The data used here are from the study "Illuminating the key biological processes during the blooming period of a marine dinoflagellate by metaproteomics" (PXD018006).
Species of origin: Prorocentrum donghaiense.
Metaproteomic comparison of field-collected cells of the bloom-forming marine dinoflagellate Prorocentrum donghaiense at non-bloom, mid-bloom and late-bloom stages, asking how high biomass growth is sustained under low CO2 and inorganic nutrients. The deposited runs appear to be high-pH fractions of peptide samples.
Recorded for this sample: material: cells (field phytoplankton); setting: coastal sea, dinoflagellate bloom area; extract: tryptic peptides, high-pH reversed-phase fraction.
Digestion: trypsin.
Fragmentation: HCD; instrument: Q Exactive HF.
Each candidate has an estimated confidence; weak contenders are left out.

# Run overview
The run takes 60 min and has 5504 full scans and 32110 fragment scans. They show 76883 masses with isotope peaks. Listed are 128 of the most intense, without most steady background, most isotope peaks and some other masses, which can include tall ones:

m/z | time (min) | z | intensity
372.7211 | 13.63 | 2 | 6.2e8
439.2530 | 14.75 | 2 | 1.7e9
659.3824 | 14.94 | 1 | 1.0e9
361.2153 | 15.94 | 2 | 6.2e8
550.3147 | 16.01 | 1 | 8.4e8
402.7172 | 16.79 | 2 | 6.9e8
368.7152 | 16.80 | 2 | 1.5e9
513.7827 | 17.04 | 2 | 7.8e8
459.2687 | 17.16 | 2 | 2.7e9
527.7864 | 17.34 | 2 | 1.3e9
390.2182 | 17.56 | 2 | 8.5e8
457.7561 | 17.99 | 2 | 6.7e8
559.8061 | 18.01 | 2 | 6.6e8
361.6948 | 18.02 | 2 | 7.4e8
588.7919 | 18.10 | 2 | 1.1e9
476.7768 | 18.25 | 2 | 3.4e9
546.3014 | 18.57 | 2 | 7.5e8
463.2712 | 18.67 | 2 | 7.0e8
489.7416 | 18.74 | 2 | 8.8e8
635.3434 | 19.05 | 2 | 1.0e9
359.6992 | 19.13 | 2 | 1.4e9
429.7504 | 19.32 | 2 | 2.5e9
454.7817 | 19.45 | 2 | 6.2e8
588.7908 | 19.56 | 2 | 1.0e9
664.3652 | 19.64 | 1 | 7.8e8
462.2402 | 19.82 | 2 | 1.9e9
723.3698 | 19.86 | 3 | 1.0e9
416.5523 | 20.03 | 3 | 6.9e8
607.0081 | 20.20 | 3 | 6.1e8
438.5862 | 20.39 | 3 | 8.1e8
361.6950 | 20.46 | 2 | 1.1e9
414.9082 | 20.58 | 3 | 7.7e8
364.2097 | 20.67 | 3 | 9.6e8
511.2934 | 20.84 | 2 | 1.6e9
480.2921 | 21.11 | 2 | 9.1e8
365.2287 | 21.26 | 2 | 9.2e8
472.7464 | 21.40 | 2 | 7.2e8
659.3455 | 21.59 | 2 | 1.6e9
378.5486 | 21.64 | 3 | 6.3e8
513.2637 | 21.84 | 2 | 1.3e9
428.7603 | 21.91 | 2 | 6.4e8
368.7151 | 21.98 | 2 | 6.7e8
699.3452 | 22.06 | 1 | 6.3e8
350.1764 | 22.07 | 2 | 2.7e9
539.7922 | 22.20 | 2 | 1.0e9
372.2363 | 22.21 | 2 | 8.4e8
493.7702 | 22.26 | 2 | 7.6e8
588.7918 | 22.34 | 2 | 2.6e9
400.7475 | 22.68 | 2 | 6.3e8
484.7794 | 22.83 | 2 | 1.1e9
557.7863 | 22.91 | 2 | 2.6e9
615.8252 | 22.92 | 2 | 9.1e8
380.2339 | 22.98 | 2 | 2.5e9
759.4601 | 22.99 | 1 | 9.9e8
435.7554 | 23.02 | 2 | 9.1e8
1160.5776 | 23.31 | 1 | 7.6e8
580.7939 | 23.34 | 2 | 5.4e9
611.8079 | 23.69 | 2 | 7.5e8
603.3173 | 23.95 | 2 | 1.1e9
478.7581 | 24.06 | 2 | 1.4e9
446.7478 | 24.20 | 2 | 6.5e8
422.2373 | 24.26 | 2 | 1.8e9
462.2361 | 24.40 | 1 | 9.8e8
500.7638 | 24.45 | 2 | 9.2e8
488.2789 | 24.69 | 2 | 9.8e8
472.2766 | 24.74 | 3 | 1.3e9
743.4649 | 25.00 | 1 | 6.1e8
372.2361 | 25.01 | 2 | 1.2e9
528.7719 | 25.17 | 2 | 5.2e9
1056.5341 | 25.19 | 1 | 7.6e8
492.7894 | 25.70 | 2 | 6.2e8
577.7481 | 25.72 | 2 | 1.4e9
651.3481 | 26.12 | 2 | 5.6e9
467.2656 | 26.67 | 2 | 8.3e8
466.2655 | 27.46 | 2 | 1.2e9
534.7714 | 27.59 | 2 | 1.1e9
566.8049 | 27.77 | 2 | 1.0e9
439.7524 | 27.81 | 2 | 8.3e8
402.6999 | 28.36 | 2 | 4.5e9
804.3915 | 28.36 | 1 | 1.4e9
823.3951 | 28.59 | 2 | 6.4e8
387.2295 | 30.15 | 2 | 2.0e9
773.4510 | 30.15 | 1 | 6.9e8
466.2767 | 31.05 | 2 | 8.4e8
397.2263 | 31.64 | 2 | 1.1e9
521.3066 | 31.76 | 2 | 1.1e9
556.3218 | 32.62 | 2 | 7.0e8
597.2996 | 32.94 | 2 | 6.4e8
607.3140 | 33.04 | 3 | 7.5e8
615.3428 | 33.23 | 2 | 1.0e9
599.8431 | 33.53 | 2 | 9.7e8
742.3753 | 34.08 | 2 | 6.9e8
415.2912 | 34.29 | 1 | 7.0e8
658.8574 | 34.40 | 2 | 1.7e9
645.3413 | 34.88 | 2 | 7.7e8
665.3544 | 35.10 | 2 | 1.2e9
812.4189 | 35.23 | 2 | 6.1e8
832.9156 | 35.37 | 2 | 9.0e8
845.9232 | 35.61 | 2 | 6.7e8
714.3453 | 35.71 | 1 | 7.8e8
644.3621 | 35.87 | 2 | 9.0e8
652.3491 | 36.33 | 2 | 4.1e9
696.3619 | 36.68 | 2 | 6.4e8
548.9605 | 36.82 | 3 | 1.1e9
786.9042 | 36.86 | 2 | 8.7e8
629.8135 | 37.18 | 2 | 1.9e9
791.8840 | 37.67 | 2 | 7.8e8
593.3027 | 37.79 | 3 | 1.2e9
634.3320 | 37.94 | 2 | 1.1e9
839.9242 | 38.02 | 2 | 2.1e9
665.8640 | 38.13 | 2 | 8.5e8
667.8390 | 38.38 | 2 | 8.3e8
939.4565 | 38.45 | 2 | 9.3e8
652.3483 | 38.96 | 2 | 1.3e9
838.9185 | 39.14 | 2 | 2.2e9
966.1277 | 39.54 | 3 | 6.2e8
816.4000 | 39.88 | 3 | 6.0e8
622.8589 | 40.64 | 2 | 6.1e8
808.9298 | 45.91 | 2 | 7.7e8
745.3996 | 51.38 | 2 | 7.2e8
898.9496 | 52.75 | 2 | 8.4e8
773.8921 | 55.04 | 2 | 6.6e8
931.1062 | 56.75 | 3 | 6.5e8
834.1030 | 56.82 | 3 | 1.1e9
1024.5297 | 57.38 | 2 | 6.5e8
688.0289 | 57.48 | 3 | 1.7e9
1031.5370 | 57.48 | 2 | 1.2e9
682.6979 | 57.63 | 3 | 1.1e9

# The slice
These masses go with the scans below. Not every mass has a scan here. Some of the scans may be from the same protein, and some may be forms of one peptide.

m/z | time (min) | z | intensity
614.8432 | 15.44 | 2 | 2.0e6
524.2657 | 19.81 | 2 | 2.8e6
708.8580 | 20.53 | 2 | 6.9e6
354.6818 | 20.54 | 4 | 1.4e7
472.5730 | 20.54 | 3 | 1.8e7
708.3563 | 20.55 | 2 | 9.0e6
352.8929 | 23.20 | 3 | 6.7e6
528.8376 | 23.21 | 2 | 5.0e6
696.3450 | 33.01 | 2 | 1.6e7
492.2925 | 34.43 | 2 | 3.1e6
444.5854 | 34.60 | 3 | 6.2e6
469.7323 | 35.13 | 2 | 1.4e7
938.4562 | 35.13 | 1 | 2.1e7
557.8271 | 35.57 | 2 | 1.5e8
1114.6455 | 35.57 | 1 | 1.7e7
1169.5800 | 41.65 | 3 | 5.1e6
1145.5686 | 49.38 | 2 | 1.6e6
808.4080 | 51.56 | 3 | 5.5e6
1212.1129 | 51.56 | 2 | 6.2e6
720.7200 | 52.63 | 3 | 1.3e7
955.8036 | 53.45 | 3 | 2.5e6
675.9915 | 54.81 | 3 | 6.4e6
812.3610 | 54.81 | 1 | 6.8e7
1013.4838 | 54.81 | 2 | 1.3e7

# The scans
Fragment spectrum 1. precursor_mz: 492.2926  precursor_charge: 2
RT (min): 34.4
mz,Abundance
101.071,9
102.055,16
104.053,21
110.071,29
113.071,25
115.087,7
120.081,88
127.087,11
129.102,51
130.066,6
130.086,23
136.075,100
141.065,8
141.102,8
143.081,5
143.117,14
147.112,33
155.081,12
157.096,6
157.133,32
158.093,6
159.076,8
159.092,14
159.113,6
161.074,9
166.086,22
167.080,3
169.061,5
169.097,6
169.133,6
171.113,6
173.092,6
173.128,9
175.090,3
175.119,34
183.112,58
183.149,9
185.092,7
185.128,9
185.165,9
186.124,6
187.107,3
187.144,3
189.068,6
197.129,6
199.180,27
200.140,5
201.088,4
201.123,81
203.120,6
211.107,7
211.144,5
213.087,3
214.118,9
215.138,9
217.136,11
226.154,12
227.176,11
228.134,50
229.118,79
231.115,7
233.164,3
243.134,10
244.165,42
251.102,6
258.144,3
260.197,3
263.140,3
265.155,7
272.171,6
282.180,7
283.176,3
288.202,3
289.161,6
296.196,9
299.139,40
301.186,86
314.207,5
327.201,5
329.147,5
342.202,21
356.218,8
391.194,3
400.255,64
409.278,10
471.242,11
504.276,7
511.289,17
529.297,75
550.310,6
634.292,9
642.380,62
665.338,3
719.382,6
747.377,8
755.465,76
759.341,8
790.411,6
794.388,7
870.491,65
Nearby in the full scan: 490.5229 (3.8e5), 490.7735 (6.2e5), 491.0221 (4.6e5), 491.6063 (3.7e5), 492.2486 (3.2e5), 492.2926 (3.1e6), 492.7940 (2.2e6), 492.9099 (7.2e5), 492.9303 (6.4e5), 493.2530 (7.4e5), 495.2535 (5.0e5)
What each peak is:
147.112: y(1) +K
244.165: y(2) +P
301.186: y(3) +G
400.255: y(4) +V
529.297: y(5) +E
265.155: y(5)++
642.380: y(6) +I
755.465: y(7) +L
870.491: y(8) +D
229.118: b(2) +LD
342.202: b(3) +L
129.102: y(1)-H2O
130.086: y(1)-NH3
226.154: y(2)-H2O
283.176: y(3)-H2O
511.289: y(5)-H2O
211.107: b(2)-H2O
201.123: a(2)
314.207: a(3)
127.087: GP-CO internal
155.081: GP internal
157.096: VG internal
199.180: LI-CO internal
215.138: IE-CO internal
227.176: LI internal
243.134: IE internal
356.218: LIE internal
471.242: DLIE internal
102.055: Imm-E
Ranked matches:
- LDLIEVGPK, probability 0.99
Protein: Uncharacterized protein (PCOR1329_LOCUS48517, A0ABN9UH77, Prorocentrum cordatum)

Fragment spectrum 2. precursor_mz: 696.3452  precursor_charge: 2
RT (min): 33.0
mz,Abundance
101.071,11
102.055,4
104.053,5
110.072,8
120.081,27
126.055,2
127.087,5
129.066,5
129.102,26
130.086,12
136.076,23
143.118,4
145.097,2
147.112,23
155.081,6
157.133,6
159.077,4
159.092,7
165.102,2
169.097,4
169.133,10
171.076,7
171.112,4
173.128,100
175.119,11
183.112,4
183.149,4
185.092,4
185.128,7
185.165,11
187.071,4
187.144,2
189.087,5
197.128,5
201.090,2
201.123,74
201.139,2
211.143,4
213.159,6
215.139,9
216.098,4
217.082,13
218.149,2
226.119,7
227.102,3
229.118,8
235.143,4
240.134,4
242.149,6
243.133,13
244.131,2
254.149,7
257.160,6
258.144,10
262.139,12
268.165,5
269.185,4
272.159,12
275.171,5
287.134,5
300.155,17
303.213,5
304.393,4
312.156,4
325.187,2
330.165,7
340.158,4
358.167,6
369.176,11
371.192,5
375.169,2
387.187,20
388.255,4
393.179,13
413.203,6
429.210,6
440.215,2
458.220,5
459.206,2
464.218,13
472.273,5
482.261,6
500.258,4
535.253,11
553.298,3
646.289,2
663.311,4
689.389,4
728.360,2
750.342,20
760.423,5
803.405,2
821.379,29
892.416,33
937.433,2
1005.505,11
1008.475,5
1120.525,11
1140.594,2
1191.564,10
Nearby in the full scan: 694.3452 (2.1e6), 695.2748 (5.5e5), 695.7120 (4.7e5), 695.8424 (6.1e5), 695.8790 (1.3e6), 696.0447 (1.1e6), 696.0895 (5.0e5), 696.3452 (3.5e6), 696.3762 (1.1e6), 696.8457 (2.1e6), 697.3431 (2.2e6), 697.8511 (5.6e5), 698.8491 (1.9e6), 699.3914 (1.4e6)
What each peak is:
147.112: y(1) +K
262.139: y(2) +D
393.179: y(3) +M
464.218: y(4) +A
535.253: y(5) +A
663.311: y(6) +Q
750.342: y(7) +S
821.379: y(8) +A
892.416: y(9) +A
1005.505: y(10) +L
1120.525: y(11) +D
1191.564: y(12) +A
201.123: b(2) +SL
272.159: b(3) +A
387.187: b(4) +D
129.102: y(1)-H2O
130.086: y(1)-NH3
244.131: y(2)-H2O
375.169: y(3)-H2O
646.289: y(6)-NH3
183.112: b(2)-H2O
254.149: b(3)-H2O
369.176: b(4)-H2O
482.261: b(5)-H2O
553.298: b(6)-H2O
173.128: a(2)
157.133: LA-CO internal
159.077: AS internal
185.128: LA internal
187.071: AD internal
216.098: SQ internal
229.118: DL internal
287.134: ASQ internal
300.155: LAD internal
371.192: ADLA internal
101.071: Imm-Q
104.053: Imm-M
Ranked matches:
- SLADLAASQAAMDK, probability 0.99
Protein: Uncharacterized protein (PCOR1329_LOCUS30083, A0ABN9SJD3, Prorocentrum cordatum)

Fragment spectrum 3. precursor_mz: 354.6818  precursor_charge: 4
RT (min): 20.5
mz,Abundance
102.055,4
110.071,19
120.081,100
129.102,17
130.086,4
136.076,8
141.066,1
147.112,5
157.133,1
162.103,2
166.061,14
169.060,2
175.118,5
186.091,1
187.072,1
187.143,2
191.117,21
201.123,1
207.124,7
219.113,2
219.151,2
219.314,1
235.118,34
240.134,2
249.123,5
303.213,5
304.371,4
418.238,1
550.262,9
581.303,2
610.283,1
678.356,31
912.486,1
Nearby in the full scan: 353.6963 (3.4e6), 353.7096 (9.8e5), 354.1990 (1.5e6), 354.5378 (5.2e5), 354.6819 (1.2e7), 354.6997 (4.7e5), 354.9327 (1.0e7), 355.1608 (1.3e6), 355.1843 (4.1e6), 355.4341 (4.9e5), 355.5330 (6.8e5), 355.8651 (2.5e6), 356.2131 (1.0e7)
What each peak is:
147.112: y(1) +K
303.213: y(2) +R
418.238: y(3) +D
581.303: y(4) +Y
678.356: y(5) +P
219.113: b(2) +AF
129.102: y(1)-H2O
130.086: y(1)-NH3
191.117: a(2)
169.060: EG-H2O internal
187.072: EG internal
207.124: PH-CO internal
235.118: PH internal
102.055: Imm-E
110.071: Imm-H
120.081: Imm-F
136.076: Imm-Y
Ranked matches:
- AFEGVPHPYDRK, probability 0.99
Protein: 60S ribosomal protein L13a (PCOR1329_LOCUS33038, A0ABN9SVQ1, Prorocentrum cordatum)

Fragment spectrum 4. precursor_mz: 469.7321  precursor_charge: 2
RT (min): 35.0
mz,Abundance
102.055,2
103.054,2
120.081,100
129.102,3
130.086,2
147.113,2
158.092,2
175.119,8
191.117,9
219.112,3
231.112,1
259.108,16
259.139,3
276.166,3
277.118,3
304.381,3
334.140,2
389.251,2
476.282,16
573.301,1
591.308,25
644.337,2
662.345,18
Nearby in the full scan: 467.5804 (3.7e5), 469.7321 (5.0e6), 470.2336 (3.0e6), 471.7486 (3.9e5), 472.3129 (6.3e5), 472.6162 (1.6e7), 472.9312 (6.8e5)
What each peak is:
175.119: y(1) +R
276.166: y(2) +T
389.251: y(3) +L
476.282: y(4) +S
591.308: y(5) +D
662.345: y(6) +A
277.118: b(2) +(+42.01)-SF
158.092: y(1)-NH3
259.139: y(2)-NH3
573.301: y(5)-H2O
644.337: y(6)-H2O
259.108: b(2)-H2O
102.055: a(1)
191.117: FA-CO internal
219.112: FA internal
334.140: FAD internal
120.081: Imm-F
Ranked matches:
- (+42.01)-SFADSLTR, probability 0.99
Protein: Uncharacterized protein (PCOR1329_LOCUS6603, A0ABN9PWD2, Prorocentrum cordatum)

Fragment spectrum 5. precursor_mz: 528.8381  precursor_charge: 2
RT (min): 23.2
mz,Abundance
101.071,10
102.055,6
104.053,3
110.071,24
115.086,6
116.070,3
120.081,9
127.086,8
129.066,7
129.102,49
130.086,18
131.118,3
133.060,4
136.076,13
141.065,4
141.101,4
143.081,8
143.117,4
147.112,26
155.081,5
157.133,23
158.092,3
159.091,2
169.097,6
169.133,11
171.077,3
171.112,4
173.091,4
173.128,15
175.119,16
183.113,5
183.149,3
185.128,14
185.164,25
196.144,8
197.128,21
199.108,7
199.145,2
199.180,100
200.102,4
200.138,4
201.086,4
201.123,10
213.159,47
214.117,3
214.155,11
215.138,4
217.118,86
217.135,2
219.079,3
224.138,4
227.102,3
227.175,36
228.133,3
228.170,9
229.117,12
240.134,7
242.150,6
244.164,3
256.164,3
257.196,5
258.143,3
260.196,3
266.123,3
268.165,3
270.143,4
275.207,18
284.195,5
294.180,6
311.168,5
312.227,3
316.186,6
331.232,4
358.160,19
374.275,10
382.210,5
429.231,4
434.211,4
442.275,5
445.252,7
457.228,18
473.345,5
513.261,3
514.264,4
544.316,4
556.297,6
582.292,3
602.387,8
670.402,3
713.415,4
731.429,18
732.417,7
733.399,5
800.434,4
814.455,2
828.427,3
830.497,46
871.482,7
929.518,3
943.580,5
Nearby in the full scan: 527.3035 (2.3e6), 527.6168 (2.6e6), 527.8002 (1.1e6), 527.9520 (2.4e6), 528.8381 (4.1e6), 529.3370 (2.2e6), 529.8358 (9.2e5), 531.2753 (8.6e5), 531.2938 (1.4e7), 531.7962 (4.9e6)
What each peak is:
147.112: y(1) +K
275.207: y(2) +K
374.275: y(3) +V
473.345: y(4) +V
602.387: y(5) +E
731.429: y(6) +E
830.497: y(7) +V
943.580: y(8) +I
227.175: b(2) +LI
129.102: y(1)-H2O
130.086: y(1)-NH3
257.196: y(2)-H2O
713.415: y(6)-H2O
199.180: a(2)
358.160: VEE internal
457.228: VEEV internal
102.055: Imm-E
Ranked matches:
- LIVEEVVKK, probability 0.99
Protein: S-adenosylmethionine synthase (PCOR1329_LOCUS79212, A0ABN9XWL6, Prorocentrum cordatum)

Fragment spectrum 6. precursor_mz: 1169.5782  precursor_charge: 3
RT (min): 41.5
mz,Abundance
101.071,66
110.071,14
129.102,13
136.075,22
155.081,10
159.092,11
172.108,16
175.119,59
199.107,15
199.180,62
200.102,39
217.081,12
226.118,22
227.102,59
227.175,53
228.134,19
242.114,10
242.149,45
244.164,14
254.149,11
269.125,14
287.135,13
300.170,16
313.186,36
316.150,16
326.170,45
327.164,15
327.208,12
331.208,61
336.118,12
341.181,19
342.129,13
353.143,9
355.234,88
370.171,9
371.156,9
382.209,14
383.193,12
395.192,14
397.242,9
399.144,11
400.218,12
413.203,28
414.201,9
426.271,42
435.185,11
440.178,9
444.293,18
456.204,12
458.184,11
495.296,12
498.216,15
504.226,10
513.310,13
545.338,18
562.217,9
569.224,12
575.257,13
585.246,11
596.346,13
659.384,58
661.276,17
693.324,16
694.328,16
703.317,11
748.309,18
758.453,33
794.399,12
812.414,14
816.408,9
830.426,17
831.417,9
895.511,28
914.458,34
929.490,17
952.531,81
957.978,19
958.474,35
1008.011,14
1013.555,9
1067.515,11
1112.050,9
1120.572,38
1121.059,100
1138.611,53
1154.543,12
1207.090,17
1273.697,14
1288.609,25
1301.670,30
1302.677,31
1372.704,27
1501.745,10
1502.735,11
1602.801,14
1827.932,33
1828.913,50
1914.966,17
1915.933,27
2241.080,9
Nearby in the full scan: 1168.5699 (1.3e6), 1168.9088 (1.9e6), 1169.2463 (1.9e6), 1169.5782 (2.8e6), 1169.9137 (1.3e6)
What each peak is:
175.119: y(1) +R
331.208: y(3) +GV
444.293: y(4) +I
545.338: y(5) +T
659.384: y(6) +N
758.453: y(7) +V
895.511: y(8) +H
952.531: y(9) +G
1138.611: y(10) +W
1301.670: y(11) +Y
1372.704: y(12) +A
1501.745: y(13) +E
1602.801: y(14) +T
1828.913: y(16) +PQ(+0.98)
1915.933: y(17) +S
958.474: y(17)++
1008.011: y(18)++ +V
2241.080: y(20) +PE
1121.059: y(20)++
1207.090: y(22)++ +GD
1288.609: y(23)++ +Y
227.175: b(2) +IL
355.234: b(3) +Q
426.271: b(4) +A
513.310: b(5) +S
830.426: b(8) +TSE
929.490: b(9) +V
1112.050: y(20)-H2O++
495.296: b(5)-H2O
596.346: b(6)-H2O
812.414: b(8)-H2O
199.180: a(2)
172.108: QA-CO internal
199.107: PE-CO internal
200.102: QA internal
217.081: SE internal
227.102: PE internal
242.149: LQ internal
269.125: QAS-H2O internal
287.135: QAS internal
313.186: LQA internal
316.150: SEV internal
326.170: PEV internal
336.118: YGD internal
342.129: DPE internal
400.218: LQAS internal
413.203: PEVS internal
435.185: VYGD internal
101.071: Imm-Q
110.071: Imm-H
136.075: Imm-Y
159.092: Imm-W
1302.677: y(11) 13C
1502.735: y(13) 13C
Ranked matches:
- ILQASTSEVYGDPEVSPQ(+0.98)TEAYWGHVNTIGVR selected as M+2, probability 0.70
- ILQASTSEVYGDPEVSPQTEAYWGHVNTIGVR selected as M+3, probability 0.20
Protein: UDP-glucuronate decarboxylase (PCOR1329_LOCUS77426, A0ABN9XNA1, Prorocentrum cordatum)

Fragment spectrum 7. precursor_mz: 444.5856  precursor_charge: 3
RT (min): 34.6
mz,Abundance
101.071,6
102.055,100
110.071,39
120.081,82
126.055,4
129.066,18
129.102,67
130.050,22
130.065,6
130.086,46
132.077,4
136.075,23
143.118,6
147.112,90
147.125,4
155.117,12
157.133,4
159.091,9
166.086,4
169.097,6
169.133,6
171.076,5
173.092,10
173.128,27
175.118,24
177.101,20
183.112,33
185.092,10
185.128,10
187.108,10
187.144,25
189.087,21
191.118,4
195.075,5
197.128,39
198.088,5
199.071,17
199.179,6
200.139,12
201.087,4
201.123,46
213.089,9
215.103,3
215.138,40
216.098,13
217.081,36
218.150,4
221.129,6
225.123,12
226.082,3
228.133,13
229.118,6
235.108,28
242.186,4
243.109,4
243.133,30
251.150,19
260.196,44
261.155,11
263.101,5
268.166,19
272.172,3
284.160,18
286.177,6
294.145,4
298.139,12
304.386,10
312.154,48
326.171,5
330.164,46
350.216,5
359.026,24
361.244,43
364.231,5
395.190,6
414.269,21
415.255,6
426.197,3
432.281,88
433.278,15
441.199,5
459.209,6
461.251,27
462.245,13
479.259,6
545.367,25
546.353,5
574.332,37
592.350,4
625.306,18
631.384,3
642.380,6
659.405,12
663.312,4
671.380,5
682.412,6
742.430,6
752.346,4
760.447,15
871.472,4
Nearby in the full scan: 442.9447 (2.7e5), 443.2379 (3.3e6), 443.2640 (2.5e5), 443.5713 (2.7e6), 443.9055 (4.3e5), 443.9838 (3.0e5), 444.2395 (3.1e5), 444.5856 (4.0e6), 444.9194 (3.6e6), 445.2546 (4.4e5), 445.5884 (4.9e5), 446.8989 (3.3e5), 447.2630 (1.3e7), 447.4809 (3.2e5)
What each peak is: nothing assigned
Ranked matches: no peptide assigned

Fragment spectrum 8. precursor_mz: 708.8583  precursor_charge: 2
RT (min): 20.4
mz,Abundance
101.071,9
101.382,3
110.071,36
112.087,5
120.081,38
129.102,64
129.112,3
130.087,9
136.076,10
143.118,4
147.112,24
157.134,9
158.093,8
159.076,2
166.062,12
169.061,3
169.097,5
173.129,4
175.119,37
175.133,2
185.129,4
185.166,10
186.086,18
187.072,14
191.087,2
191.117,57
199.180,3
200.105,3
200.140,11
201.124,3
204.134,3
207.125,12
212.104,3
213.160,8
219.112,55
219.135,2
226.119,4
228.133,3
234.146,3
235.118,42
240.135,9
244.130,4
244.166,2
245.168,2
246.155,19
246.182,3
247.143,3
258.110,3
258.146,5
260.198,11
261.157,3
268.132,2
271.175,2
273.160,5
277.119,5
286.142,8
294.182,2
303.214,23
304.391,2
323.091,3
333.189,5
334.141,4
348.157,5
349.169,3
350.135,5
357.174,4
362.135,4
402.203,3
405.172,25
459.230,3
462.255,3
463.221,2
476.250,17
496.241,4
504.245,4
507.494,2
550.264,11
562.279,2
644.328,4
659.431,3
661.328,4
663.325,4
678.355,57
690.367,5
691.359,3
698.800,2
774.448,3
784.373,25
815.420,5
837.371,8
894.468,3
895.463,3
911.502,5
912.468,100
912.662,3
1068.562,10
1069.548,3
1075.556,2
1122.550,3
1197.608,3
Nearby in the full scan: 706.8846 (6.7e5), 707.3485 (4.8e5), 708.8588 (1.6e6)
What each peak is:
147.112: y(1) +K
303.214: y(2) +R
678.355: y(5) +PYD
815.420: y(6) +H
912.468: y(7) +P
1068.562: y(9) +GV
1197.608: y(10) +E
219.112: b(2) +AF
348.157: b(3) +E
405.172: b(4) +G
504.245: b(5) +V
129.102: y(1)-H2O
130.087: y(1)-NH3
661.328: y(5)-NH3
894.468: y(7)-H2O
191.117: a(2)
476.250: a(5)
159.076: EG-CO internal
169.061: EG-H2O internal
187.072: EG internal
207.125: PH-CO internal
235.118: PH internal
277.119: FE internal
286.142: EGV internal
334.141: FEG internal
110.071: Imm-H
112.087: Imm-R-NH3
120.081: Imm-F
129.112: Imm-R
136.076: Imm-Y
Ranked matches:
- AFEGVPHPYDRK selected as M+1, probability 0.99
Protein: 60S ribosomal protein L13a (PCOR1329_LOCUS33038, A0ABN9SVQ1, Prorocentrum cordatum)

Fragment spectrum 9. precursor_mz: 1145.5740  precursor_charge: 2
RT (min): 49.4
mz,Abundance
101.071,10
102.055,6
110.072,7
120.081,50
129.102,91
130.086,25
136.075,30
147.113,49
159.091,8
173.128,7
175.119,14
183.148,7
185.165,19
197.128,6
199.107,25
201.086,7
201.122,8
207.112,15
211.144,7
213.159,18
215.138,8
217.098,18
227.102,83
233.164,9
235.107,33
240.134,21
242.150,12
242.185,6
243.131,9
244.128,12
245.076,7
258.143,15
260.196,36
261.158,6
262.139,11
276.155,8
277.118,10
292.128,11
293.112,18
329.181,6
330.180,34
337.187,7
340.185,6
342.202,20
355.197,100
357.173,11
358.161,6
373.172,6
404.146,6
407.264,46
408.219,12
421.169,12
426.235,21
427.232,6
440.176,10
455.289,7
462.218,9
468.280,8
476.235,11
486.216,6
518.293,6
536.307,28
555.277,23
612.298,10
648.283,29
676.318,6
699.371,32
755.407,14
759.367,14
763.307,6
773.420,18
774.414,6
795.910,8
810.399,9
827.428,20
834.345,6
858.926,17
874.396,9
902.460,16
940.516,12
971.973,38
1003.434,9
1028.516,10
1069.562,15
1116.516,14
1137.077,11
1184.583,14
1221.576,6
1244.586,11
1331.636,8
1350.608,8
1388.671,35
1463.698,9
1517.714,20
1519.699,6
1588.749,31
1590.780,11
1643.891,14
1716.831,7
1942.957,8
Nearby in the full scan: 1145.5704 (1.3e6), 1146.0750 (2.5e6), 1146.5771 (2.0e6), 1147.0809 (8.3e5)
What each peak is: nothing assigned
Ranked matches: unknown

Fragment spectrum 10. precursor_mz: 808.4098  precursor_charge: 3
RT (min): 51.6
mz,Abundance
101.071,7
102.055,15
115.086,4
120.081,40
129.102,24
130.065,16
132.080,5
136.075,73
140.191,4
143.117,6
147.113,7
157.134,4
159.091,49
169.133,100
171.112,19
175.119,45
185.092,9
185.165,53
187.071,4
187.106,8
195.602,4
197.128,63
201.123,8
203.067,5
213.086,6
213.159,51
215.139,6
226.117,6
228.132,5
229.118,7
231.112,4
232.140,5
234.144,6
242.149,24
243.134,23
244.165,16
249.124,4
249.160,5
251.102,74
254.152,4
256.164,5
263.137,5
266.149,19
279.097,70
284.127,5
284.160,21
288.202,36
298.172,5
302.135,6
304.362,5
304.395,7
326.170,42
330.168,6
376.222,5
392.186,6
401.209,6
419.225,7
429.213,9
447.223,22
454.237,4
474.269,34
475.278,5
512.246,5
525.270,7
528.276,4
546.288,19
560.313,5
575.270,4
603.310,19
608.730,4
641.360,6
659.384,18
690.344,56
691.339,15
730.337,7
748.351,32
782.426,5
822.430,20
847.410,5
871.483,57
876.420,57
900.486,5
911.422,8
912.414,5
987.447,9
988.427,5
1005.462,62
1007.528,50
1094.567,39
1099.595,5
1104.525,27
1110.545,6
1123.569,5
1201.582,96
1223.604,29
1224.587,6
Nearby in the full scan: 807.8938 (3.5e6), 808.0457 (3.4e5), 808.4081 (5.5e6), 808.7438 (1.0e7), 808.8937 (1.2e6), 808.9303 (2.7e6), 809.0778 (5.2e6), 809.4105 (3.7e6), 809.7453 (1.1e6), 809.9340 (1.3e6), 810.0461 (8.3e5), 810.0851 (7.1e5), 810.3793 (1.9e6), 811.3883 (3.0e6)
What each peak is:
175.119: y(1) +R
288.202: y(2) +I
474.269: y(4) +GE
603.310: y(5) +E
690.344: y(6) +S
876.420: y(7) +W
1005.462: y(8) +E
1104.525: y(9) +V
1201.582: y(10) +P
213.159: b(2) +VI
376.222: b(3) +Y
560.313: b(5) +PS
822.430: b(7) +VY
1123.569: b(10) +VSD
987.447: y(8)-H2O
988.427: y(8)-NH3
641.360: b(6)-H2O
185.165: a(2)
266.149: PSV-H2O internal
284.160: PSV internal
302.135: VSD internal
326.170: PVE internal
447.223: YPSV internal
512.246: PVEW internal
546.288: PSVYV internal
102.055: Imm-E
136.075: Imm-Y
159.091: Imm-W
Ranked matches:
- VIYPSVYVSDVPVEWSEGEIR, probability 0.99
Protein: Uncharacterized protein (PCOR1329_LOCUS80540, A0ABN9Y1K1, Prorocentrum cordatum)

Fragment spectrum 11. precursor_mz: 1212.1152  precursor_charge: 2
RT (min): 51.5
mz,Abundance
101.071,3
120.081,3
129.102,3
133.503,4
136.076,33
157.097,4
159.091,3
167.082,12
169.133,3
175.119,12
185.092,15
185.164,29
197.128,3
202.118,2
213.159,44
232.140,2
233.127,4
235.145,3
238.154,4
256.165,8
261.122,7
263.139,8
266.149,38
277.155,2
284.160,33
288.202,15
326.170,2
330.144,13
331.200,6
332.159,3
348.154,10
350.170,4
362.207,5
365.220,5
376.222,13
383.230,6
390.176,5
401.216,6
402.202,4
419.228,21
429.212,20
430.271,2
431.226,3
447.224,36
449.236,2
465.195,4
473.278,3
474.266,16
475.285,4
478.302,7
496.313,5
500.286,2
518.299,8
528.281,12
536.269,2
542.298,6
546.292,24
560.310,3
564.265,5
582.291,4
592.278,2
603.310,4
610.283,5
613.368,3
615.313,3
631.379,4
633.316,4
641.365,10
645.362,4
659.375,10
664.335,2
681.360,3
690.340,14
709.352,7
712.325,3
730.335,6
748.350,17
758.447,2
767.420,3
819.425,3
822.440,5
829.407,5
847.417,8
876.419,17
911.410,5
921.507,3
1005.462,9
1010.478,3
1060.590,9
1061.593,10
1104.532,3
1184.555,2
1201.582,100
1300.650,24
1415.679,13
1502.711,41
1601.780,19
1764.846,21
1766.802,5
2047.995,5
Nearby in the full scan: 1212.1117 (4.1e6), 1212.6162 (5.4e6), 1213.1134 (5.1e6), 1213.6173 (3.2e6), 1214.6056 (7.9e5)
The same neutral mass as scan 10, in a different charge state and at about the same time. The peaks in common include scan 10's y(2), y(4), y(5), y(6), y(7), y(8), y(9) and y(10).
What each peak is:
175.119: y(1) +R
288.202: y(2) +I
474.266: y(4) +GE
603.310: y(5) +E
690.340: y(6) +S
876.419: y(7) +W
1005.462: y(8) +E
1104.532: y(9) +V
1201.582: y(10) +P
1300.650: y(11) +V
1415.679: y(12) +D
1502.711: y(13) +S
1601.780: y(14) +V
1764.846: y(15) +Y
2047.995: y(18) +PSV
213.159: b(2) +VI
376.222: b(3) +Y
473.278: b(4) +P
560.310: b(5) +S
659.375: b(6) +V
822.440: b(7) +Y
921.507: b(8) +V
1184.555: y(10)-NH3
542.298: b(5)-H2O
641.365: b(6)-H2O
185.164: a(2)
631.379: a(6)
157.097: PS-CO internal
167.082: PS-H2O internal
169.133: VP-CO internal
185.092: PS internal
197.128: VP internal
233.127: YP-CO internal
235.145: VY-CO internal
261.122: YP internal
263.139: VY internal
266.149: PSV-H2O internal
277.155: IY internal
284.160: PSV internal
326.170: PVE internal
330.144: YPS-H2O internal
332.159: SVY-H2O internal
348.154: YPS internal
350.170: SVY internal
362.207: VYV internal
447.224: YPSV internal
449.236: SVYV internal
465.195: YVSD internal
546.292: PSVYV internal
136.076: Imm-Y
159.091: Imm-W
Ranked matches:
- VIYPSVYVSDVPVEWSEGEIR, probability 0.99
Protein: Uncharacterized protein (PCOR1329_LOCUS80540, A0ABN9Y1K1, Prorocentrum cordatum)

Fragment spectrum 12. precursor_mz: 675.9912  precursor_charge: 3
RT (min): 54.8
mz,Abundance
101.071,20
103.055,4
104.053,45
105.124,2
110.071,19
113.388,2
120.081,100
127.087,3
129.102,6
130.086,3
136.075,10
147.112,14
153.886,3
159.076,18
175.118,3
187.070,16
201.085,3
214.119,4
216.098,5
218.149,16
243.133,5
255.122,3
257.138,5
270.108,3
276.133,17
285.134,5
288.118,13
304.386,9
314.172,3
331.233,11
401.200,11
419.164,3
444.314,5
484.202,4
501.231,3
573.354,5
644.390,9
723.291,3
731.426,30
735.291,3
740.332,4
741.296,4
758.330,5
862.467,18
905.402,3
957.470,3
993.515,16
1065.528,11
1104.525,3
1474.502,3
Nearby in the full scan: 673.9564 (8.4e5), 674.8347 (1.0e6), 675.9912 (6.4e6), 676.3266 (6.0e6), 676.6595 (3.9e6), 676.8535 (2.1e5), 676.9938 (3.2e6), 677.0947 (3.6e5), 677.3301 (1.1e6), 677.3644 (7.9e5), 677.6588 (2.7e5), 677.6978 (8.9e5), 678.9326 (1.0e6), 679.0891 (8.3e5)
What each peak is:
147.112: y(1) +K
218.149: y(2) +A
331.233: y(3) +I
444.314: y(4) +L
573.354: y(5) +E
644.390: y(6) +A
731.426: y(7) +S
862.467: y(8) +M
993.515: y(9) +M
187.070: b(2) +DA
288.118: b(3) +T
501.231: b(5) +NV
758.330: b(8) +EGA
905.402: b(9) +F
129.102: y(1)-H2O
130.086: y(1)-NH3
1104.525: y(10)-NH3
270.108: b(3)-H2O
484.202: b(5)-NH3
741.296: b(8)-NH3
159.076: a(2)
201.085: AE internal
214.119: NV internal
216.098: TN internal
243.133: EL internal
276.133: FQ internal
314.172: AEL internal
401.200: SAEL internal
101.071: Imm-Q
104.053: Imm-M
120.081: Imm-F
Ranked matches:
- DATNVEGAFQMMSAELIAK, probability 0.99
Protein: Ras-related protein Rab-1A (PCOR1329_LOCUS18079, A0ABN9R7T8, Prorocentrum cordatum)

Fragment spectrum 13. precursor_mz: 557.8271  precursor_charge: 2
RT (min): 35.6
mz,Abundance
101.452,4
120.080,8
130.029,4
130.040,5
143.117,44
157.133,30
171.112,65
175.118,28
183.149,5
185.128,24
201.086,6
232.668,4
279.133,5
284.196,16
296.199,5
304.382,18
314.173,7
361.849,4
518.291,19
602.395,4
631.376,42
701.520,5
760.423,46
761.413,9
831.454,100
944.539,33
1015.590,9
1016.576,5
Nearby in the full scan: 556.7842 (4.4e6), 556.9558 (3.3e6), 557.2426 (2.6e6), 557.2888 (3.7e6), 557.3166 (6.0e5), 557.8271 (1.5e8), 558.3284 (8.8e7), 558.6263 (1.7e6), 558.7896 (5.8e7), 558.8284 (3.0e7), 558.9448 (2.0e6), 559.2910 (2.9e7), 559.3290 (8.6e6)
What each peak is:
175.118: y(1) +R
518.291: y(4) +TLE
631.376: y(5) +L
760.423: y(6) +E
831.454: y(7) +A
944.539: y(8) +I
171.112: b(2) +VA
284.196: b(3) +I
143.117: a(2)
157.133: AI-CO internal
185.128: AI internal
201.086: AE internal
314.173: IAE internal
Ranked matches:
- VAIAELTLER, probability 0.99
Protein: FAD-binding FR-type domain-containing protein (PCOR1329_LOCUS68538, A0ABN9WLQ7, Prorocentrum cordatum)

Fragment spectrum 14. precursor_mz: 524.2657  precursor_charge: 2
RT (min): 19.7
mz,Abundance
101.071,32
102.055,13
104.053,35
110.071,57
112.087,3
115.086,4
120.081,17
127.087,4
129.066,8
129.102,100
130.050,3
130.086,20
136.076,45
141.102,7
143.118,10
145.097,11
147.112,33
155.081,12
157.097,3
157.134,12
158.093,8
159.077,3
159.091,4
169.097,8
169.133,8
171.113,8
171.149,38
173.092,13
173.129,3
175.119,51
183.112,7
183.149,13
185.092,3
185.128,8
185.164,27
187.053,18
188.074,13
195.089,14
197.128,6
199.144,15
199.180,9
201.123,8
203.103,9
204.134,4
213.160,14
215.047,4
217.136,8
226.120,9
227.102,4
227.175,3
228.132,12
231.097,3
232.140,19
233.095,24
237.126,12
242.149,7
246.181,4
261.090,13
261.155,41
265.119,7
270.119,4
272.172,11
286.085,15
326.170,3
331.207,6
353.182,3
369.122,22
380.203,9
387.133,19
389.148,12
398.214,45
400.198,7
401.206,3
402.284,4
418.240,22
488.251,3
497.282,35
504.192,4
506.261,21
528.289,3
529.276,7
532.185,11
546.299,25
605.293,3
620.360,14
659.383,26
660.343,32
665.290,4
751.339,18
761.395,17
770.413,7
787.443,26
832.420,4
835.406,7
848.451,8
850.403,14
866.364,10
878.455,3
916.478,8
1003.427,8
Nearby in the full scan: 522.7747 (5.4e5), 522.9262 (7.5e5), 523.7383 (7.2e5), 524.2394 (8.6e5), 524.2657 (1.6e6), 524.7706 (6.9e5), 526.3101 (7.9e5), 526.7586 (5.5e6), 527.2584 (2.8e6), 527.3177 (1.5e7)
What each peak is: nothing assigned
Ranked matches: unassigned

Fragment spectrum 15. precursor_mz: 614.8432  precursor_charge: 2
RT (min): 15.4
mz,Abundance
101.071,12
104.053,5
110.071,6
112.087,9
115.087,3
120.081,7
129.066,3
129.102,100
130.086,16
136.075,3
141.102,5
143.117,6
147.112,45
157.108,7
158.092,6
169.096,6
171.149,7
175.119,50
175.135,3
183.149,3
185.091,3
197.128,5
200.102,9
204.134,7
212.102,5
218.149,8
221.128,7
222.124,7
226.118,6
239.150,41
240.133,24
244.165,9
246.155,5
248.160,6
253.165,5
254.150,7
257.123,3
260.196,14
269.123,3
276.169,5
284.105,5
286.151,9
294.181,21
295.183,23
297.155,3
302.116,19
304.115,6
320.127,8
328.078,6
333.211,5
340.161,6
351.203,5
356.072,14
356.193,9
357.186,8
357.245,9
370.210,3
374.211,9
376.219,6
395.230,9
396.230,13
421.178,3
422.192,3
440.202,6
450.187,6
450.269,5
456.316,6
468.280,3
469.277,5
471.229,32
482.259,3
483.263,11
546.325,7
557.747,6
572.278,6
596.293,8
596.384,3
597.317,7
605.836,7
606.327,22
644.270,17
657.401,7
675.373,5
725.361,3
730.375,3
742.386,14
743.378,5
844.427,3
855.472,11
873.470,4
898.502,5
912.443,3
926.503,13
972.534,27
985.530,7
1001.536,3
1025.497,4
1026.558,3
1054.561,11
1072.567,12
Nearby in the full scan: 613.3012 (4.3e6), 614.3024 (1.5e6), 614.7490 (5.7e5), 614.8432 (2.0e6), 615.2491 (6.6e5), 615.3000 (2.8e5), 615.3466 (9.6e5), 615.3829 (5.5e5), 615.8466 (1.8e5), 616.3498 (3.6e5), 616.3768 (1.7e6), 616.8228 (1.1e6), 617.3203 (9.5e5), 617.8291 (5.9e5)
What each peak is:
175.119: y(1) +R
374.211: y(3) +AQ
657.401: y(6) +AVL
873.470: y(8) +SE
1001.536: y(9) +Q
1072.567: y(10) +A
572.278: b(5)
742.386: b(7) +AV
855.472: b(8) +L
926.503: b(9) +A
1054.561: b(10) +Q
157.108: y(1)-H2O
158.092: y(1)-NH3
286.151: y(2)-NH3
357.186: y(3)-NH3
725.361: b(7)-NH3
898.502: a(9)
605.836: parent-H2O++
606.327: parent-NH3++
101.071: Imm-Q
112.087: Imm-R-NH3
Ranked matches:
- RAQSEAVLAQR, probability 0.99
Protein: Protein CASP (PCOR1329_LOCUS60026, A0ABN9VTK5, Prorocentrum cordatum)

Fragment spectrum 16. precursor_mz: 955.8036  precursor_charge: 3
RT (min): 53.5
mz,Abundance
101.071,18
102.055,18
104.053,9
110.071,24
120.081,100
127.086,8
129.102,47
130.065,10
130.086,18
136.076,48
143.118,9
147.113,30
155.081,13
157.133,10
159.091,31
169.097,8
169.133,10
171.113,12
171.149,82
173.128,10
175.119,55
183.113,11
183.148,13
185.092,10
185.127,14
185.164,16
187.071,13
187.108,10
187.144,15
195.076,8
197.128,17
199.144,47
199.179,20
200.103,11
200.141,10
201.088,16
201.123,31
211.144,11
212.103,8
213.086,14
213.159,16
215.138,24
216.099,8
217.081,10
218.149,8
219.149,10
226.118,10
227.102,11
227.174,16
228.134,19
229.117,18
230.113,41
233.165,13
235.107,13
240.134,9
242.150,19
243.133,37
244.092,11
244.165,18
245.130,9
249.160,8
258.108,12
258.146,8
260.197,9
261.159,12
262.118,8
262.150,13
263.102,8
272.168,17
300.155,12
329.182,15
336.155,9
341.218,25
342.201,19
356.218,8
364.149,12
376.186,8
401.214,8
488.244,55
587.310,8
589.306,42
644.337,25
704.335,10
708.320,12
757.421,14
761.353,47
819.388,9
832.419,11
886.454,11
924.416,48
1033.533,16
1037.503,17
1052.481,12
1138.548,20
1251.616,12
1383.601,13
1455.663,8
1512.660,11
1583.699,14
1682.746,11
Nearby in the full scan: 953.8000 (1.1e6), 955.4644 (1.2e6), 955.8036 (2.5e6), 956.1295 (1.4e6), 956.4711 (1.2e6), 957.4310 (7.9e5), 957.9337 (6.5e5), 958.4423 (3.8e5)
What each peak is:
175.119: y(1) +R
589.306: y(5)
704.335: y(6) +D
761.353: y(7) +G
924.416: y(8) +Y
1037.503: y(9) +L
1138.548: y(10) +T
199.144: b(2) +VV
171.149: a(2)
364.149: TN(+0.98)F internal
376.186: N(+0.98)FI internal
101.071: Imm-Q
102.055: Imm-E
104.053: Imm-M
110.071: Imm-H
120.081: Imm-F
136.076: Imm-Y
Ranked matches:
- VVTN(+0.98)FIMQALHNEDITLYGDGQQTR selected as M+1, probability 0.35
- VVTNFIMQALHN(+0.98)EDITLYGDGQQTR selected as M+1, probability 0.30
- VVTNFIMQALHNEDITLYGDGQQTR selected as M+2, probability 0.15
- VVTNFIMQ(+0.98)ALHNEDITLYGDGQQTR selected as M+1, probability 0.10
Protein: UDP-glucuronate decarboxylase (PCOR1329_LOCUS77426, A0ABN9XNA1, Prorocentrum cordatum)

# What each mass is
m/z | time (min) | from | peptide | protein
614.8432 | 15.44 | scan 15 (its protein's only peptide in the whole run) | RAQSEAVLAQR | Protein CASP (A0ABN9VTK5) (rests on one peptide)
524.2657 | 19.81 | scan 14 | unlabelled | -
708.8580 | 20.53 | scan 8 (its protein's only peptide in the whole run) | AFEGVPHPYDRK selected as M+1 | 60S ribosomal protein L13a (A0ABN9SVQ1) (rests on one peptide)
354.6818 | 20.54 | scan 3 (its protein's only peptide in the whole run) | AFEGVPHPYDRK | 60S ribosomal protein L13a (A0ABN9SVQ1) (rests on one peptide)
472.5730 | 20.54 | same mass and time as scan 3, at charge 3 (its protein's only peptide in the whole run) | AFEGVPHPYDRK | 60S ribosomal protein L13a (A0ABN9SVQ1) (rests on one peptide)
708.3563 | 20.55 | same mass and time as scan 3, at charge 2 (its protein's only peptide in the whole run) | AFEGVPHPYDRK | 60S ribosomal protein L13a (A0ABN9SVQ1) (rests on one peptide)
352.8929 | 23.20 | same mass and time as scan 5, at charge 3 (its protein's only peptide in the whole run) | LIVEEVVKK | S-adenosylmethionine synthase (A0ABN9XWL6) (rests on one peptide)
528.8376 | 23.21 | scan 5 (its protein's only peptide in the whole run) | LIVEEVVKK | S-adenosylmethionine synthase (A0ABN9XWL6) (rests on one peptide)
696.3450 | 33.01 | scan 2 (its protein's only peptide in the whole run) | SLADLAASQAAMDK | Uncharacterized protein (A0ABN9SJD3) (rests on one peptide)
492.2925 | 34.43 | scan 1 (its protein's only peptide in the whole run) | LDLIEVGPK | Uncharacterized protein (A0ABN9UH77) (rests on one peptide)
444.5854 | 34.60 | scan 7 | unlabelled | -
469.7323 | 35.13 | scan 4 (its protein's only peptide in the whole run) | (+42.01)-SFADSLTR | Uncharacterized protein (A0ABN9PWD2) (rests on one peptide)
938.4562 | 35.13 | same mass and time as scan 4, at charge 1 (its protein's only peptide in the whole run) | (+42.01)-SFADSLTR | Uncharacterized protein (A0ABN9PWD2) (rests on one peptide)
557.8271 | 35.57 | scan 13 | VAIAELTLER | FAD-binding FR-type domain-containing protein (A0ABN9WLQ7)
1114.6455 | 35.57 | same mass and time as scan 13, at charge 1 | VAIAELTLER | FAD-binding FR-type domain-containing protein (A0ABN9WLQ7)
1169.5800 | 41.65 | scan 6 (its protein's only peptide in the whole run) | ILQASTSEVYGDPEVSPQ(+0.98)TEAYWGHVNTIGVR selected as M+2 (uncertain) | UDP-glucuronate decarboxylase (A0ABN9XNA1) (rests on one peptide)
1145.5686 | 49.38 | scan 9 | unlabelled | -
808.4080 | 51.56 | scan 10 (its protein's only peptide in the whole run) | VIYPSVYVSDVPVEWSEGEIR | Uncharacterized protein (A0ABN9Y1K1) (rests on one peptide)
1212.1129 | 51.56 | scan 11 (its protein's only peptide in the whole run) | VIYPSVYVSDVPVEWSEGEIR | Uncharacterized protein (A0ABN9Y1K1) (rests on one peptide)
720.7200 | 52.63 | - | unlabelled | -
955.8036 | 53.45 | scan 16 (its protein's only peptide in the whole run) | VVTN(+0.98)FIMQALHNEDITLYGDGQQTR selected as M+1 (uncertain) | UDP-glucuronate decarboxylase (A0ABN9XNA1) (rests on one peptide)
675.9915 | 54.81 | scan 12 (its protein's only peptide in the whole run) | DATNVEGAFQMMSAELIAK | Ras-related protein Rab-1A (A0ABN9R7T8) (rests on one peptide)
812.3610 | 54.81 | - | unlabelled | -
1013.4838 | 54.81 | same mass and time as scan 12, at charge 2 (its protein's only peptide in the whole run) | DATNVEGAFQMMSAELIAK | Ras-related protein Rab-1A (A0ABN9R7T8) (rests on one peptide)

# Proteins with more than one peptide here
- Scans 6 and 16: 2 peptides of UDP-glucuronate decarboxylase (PCOR1329_LOCUS77426, A0ABN9XNA1, Prorocentrum cordatum). These scans cover residues 177-208 and 253-277 of its 399 residues.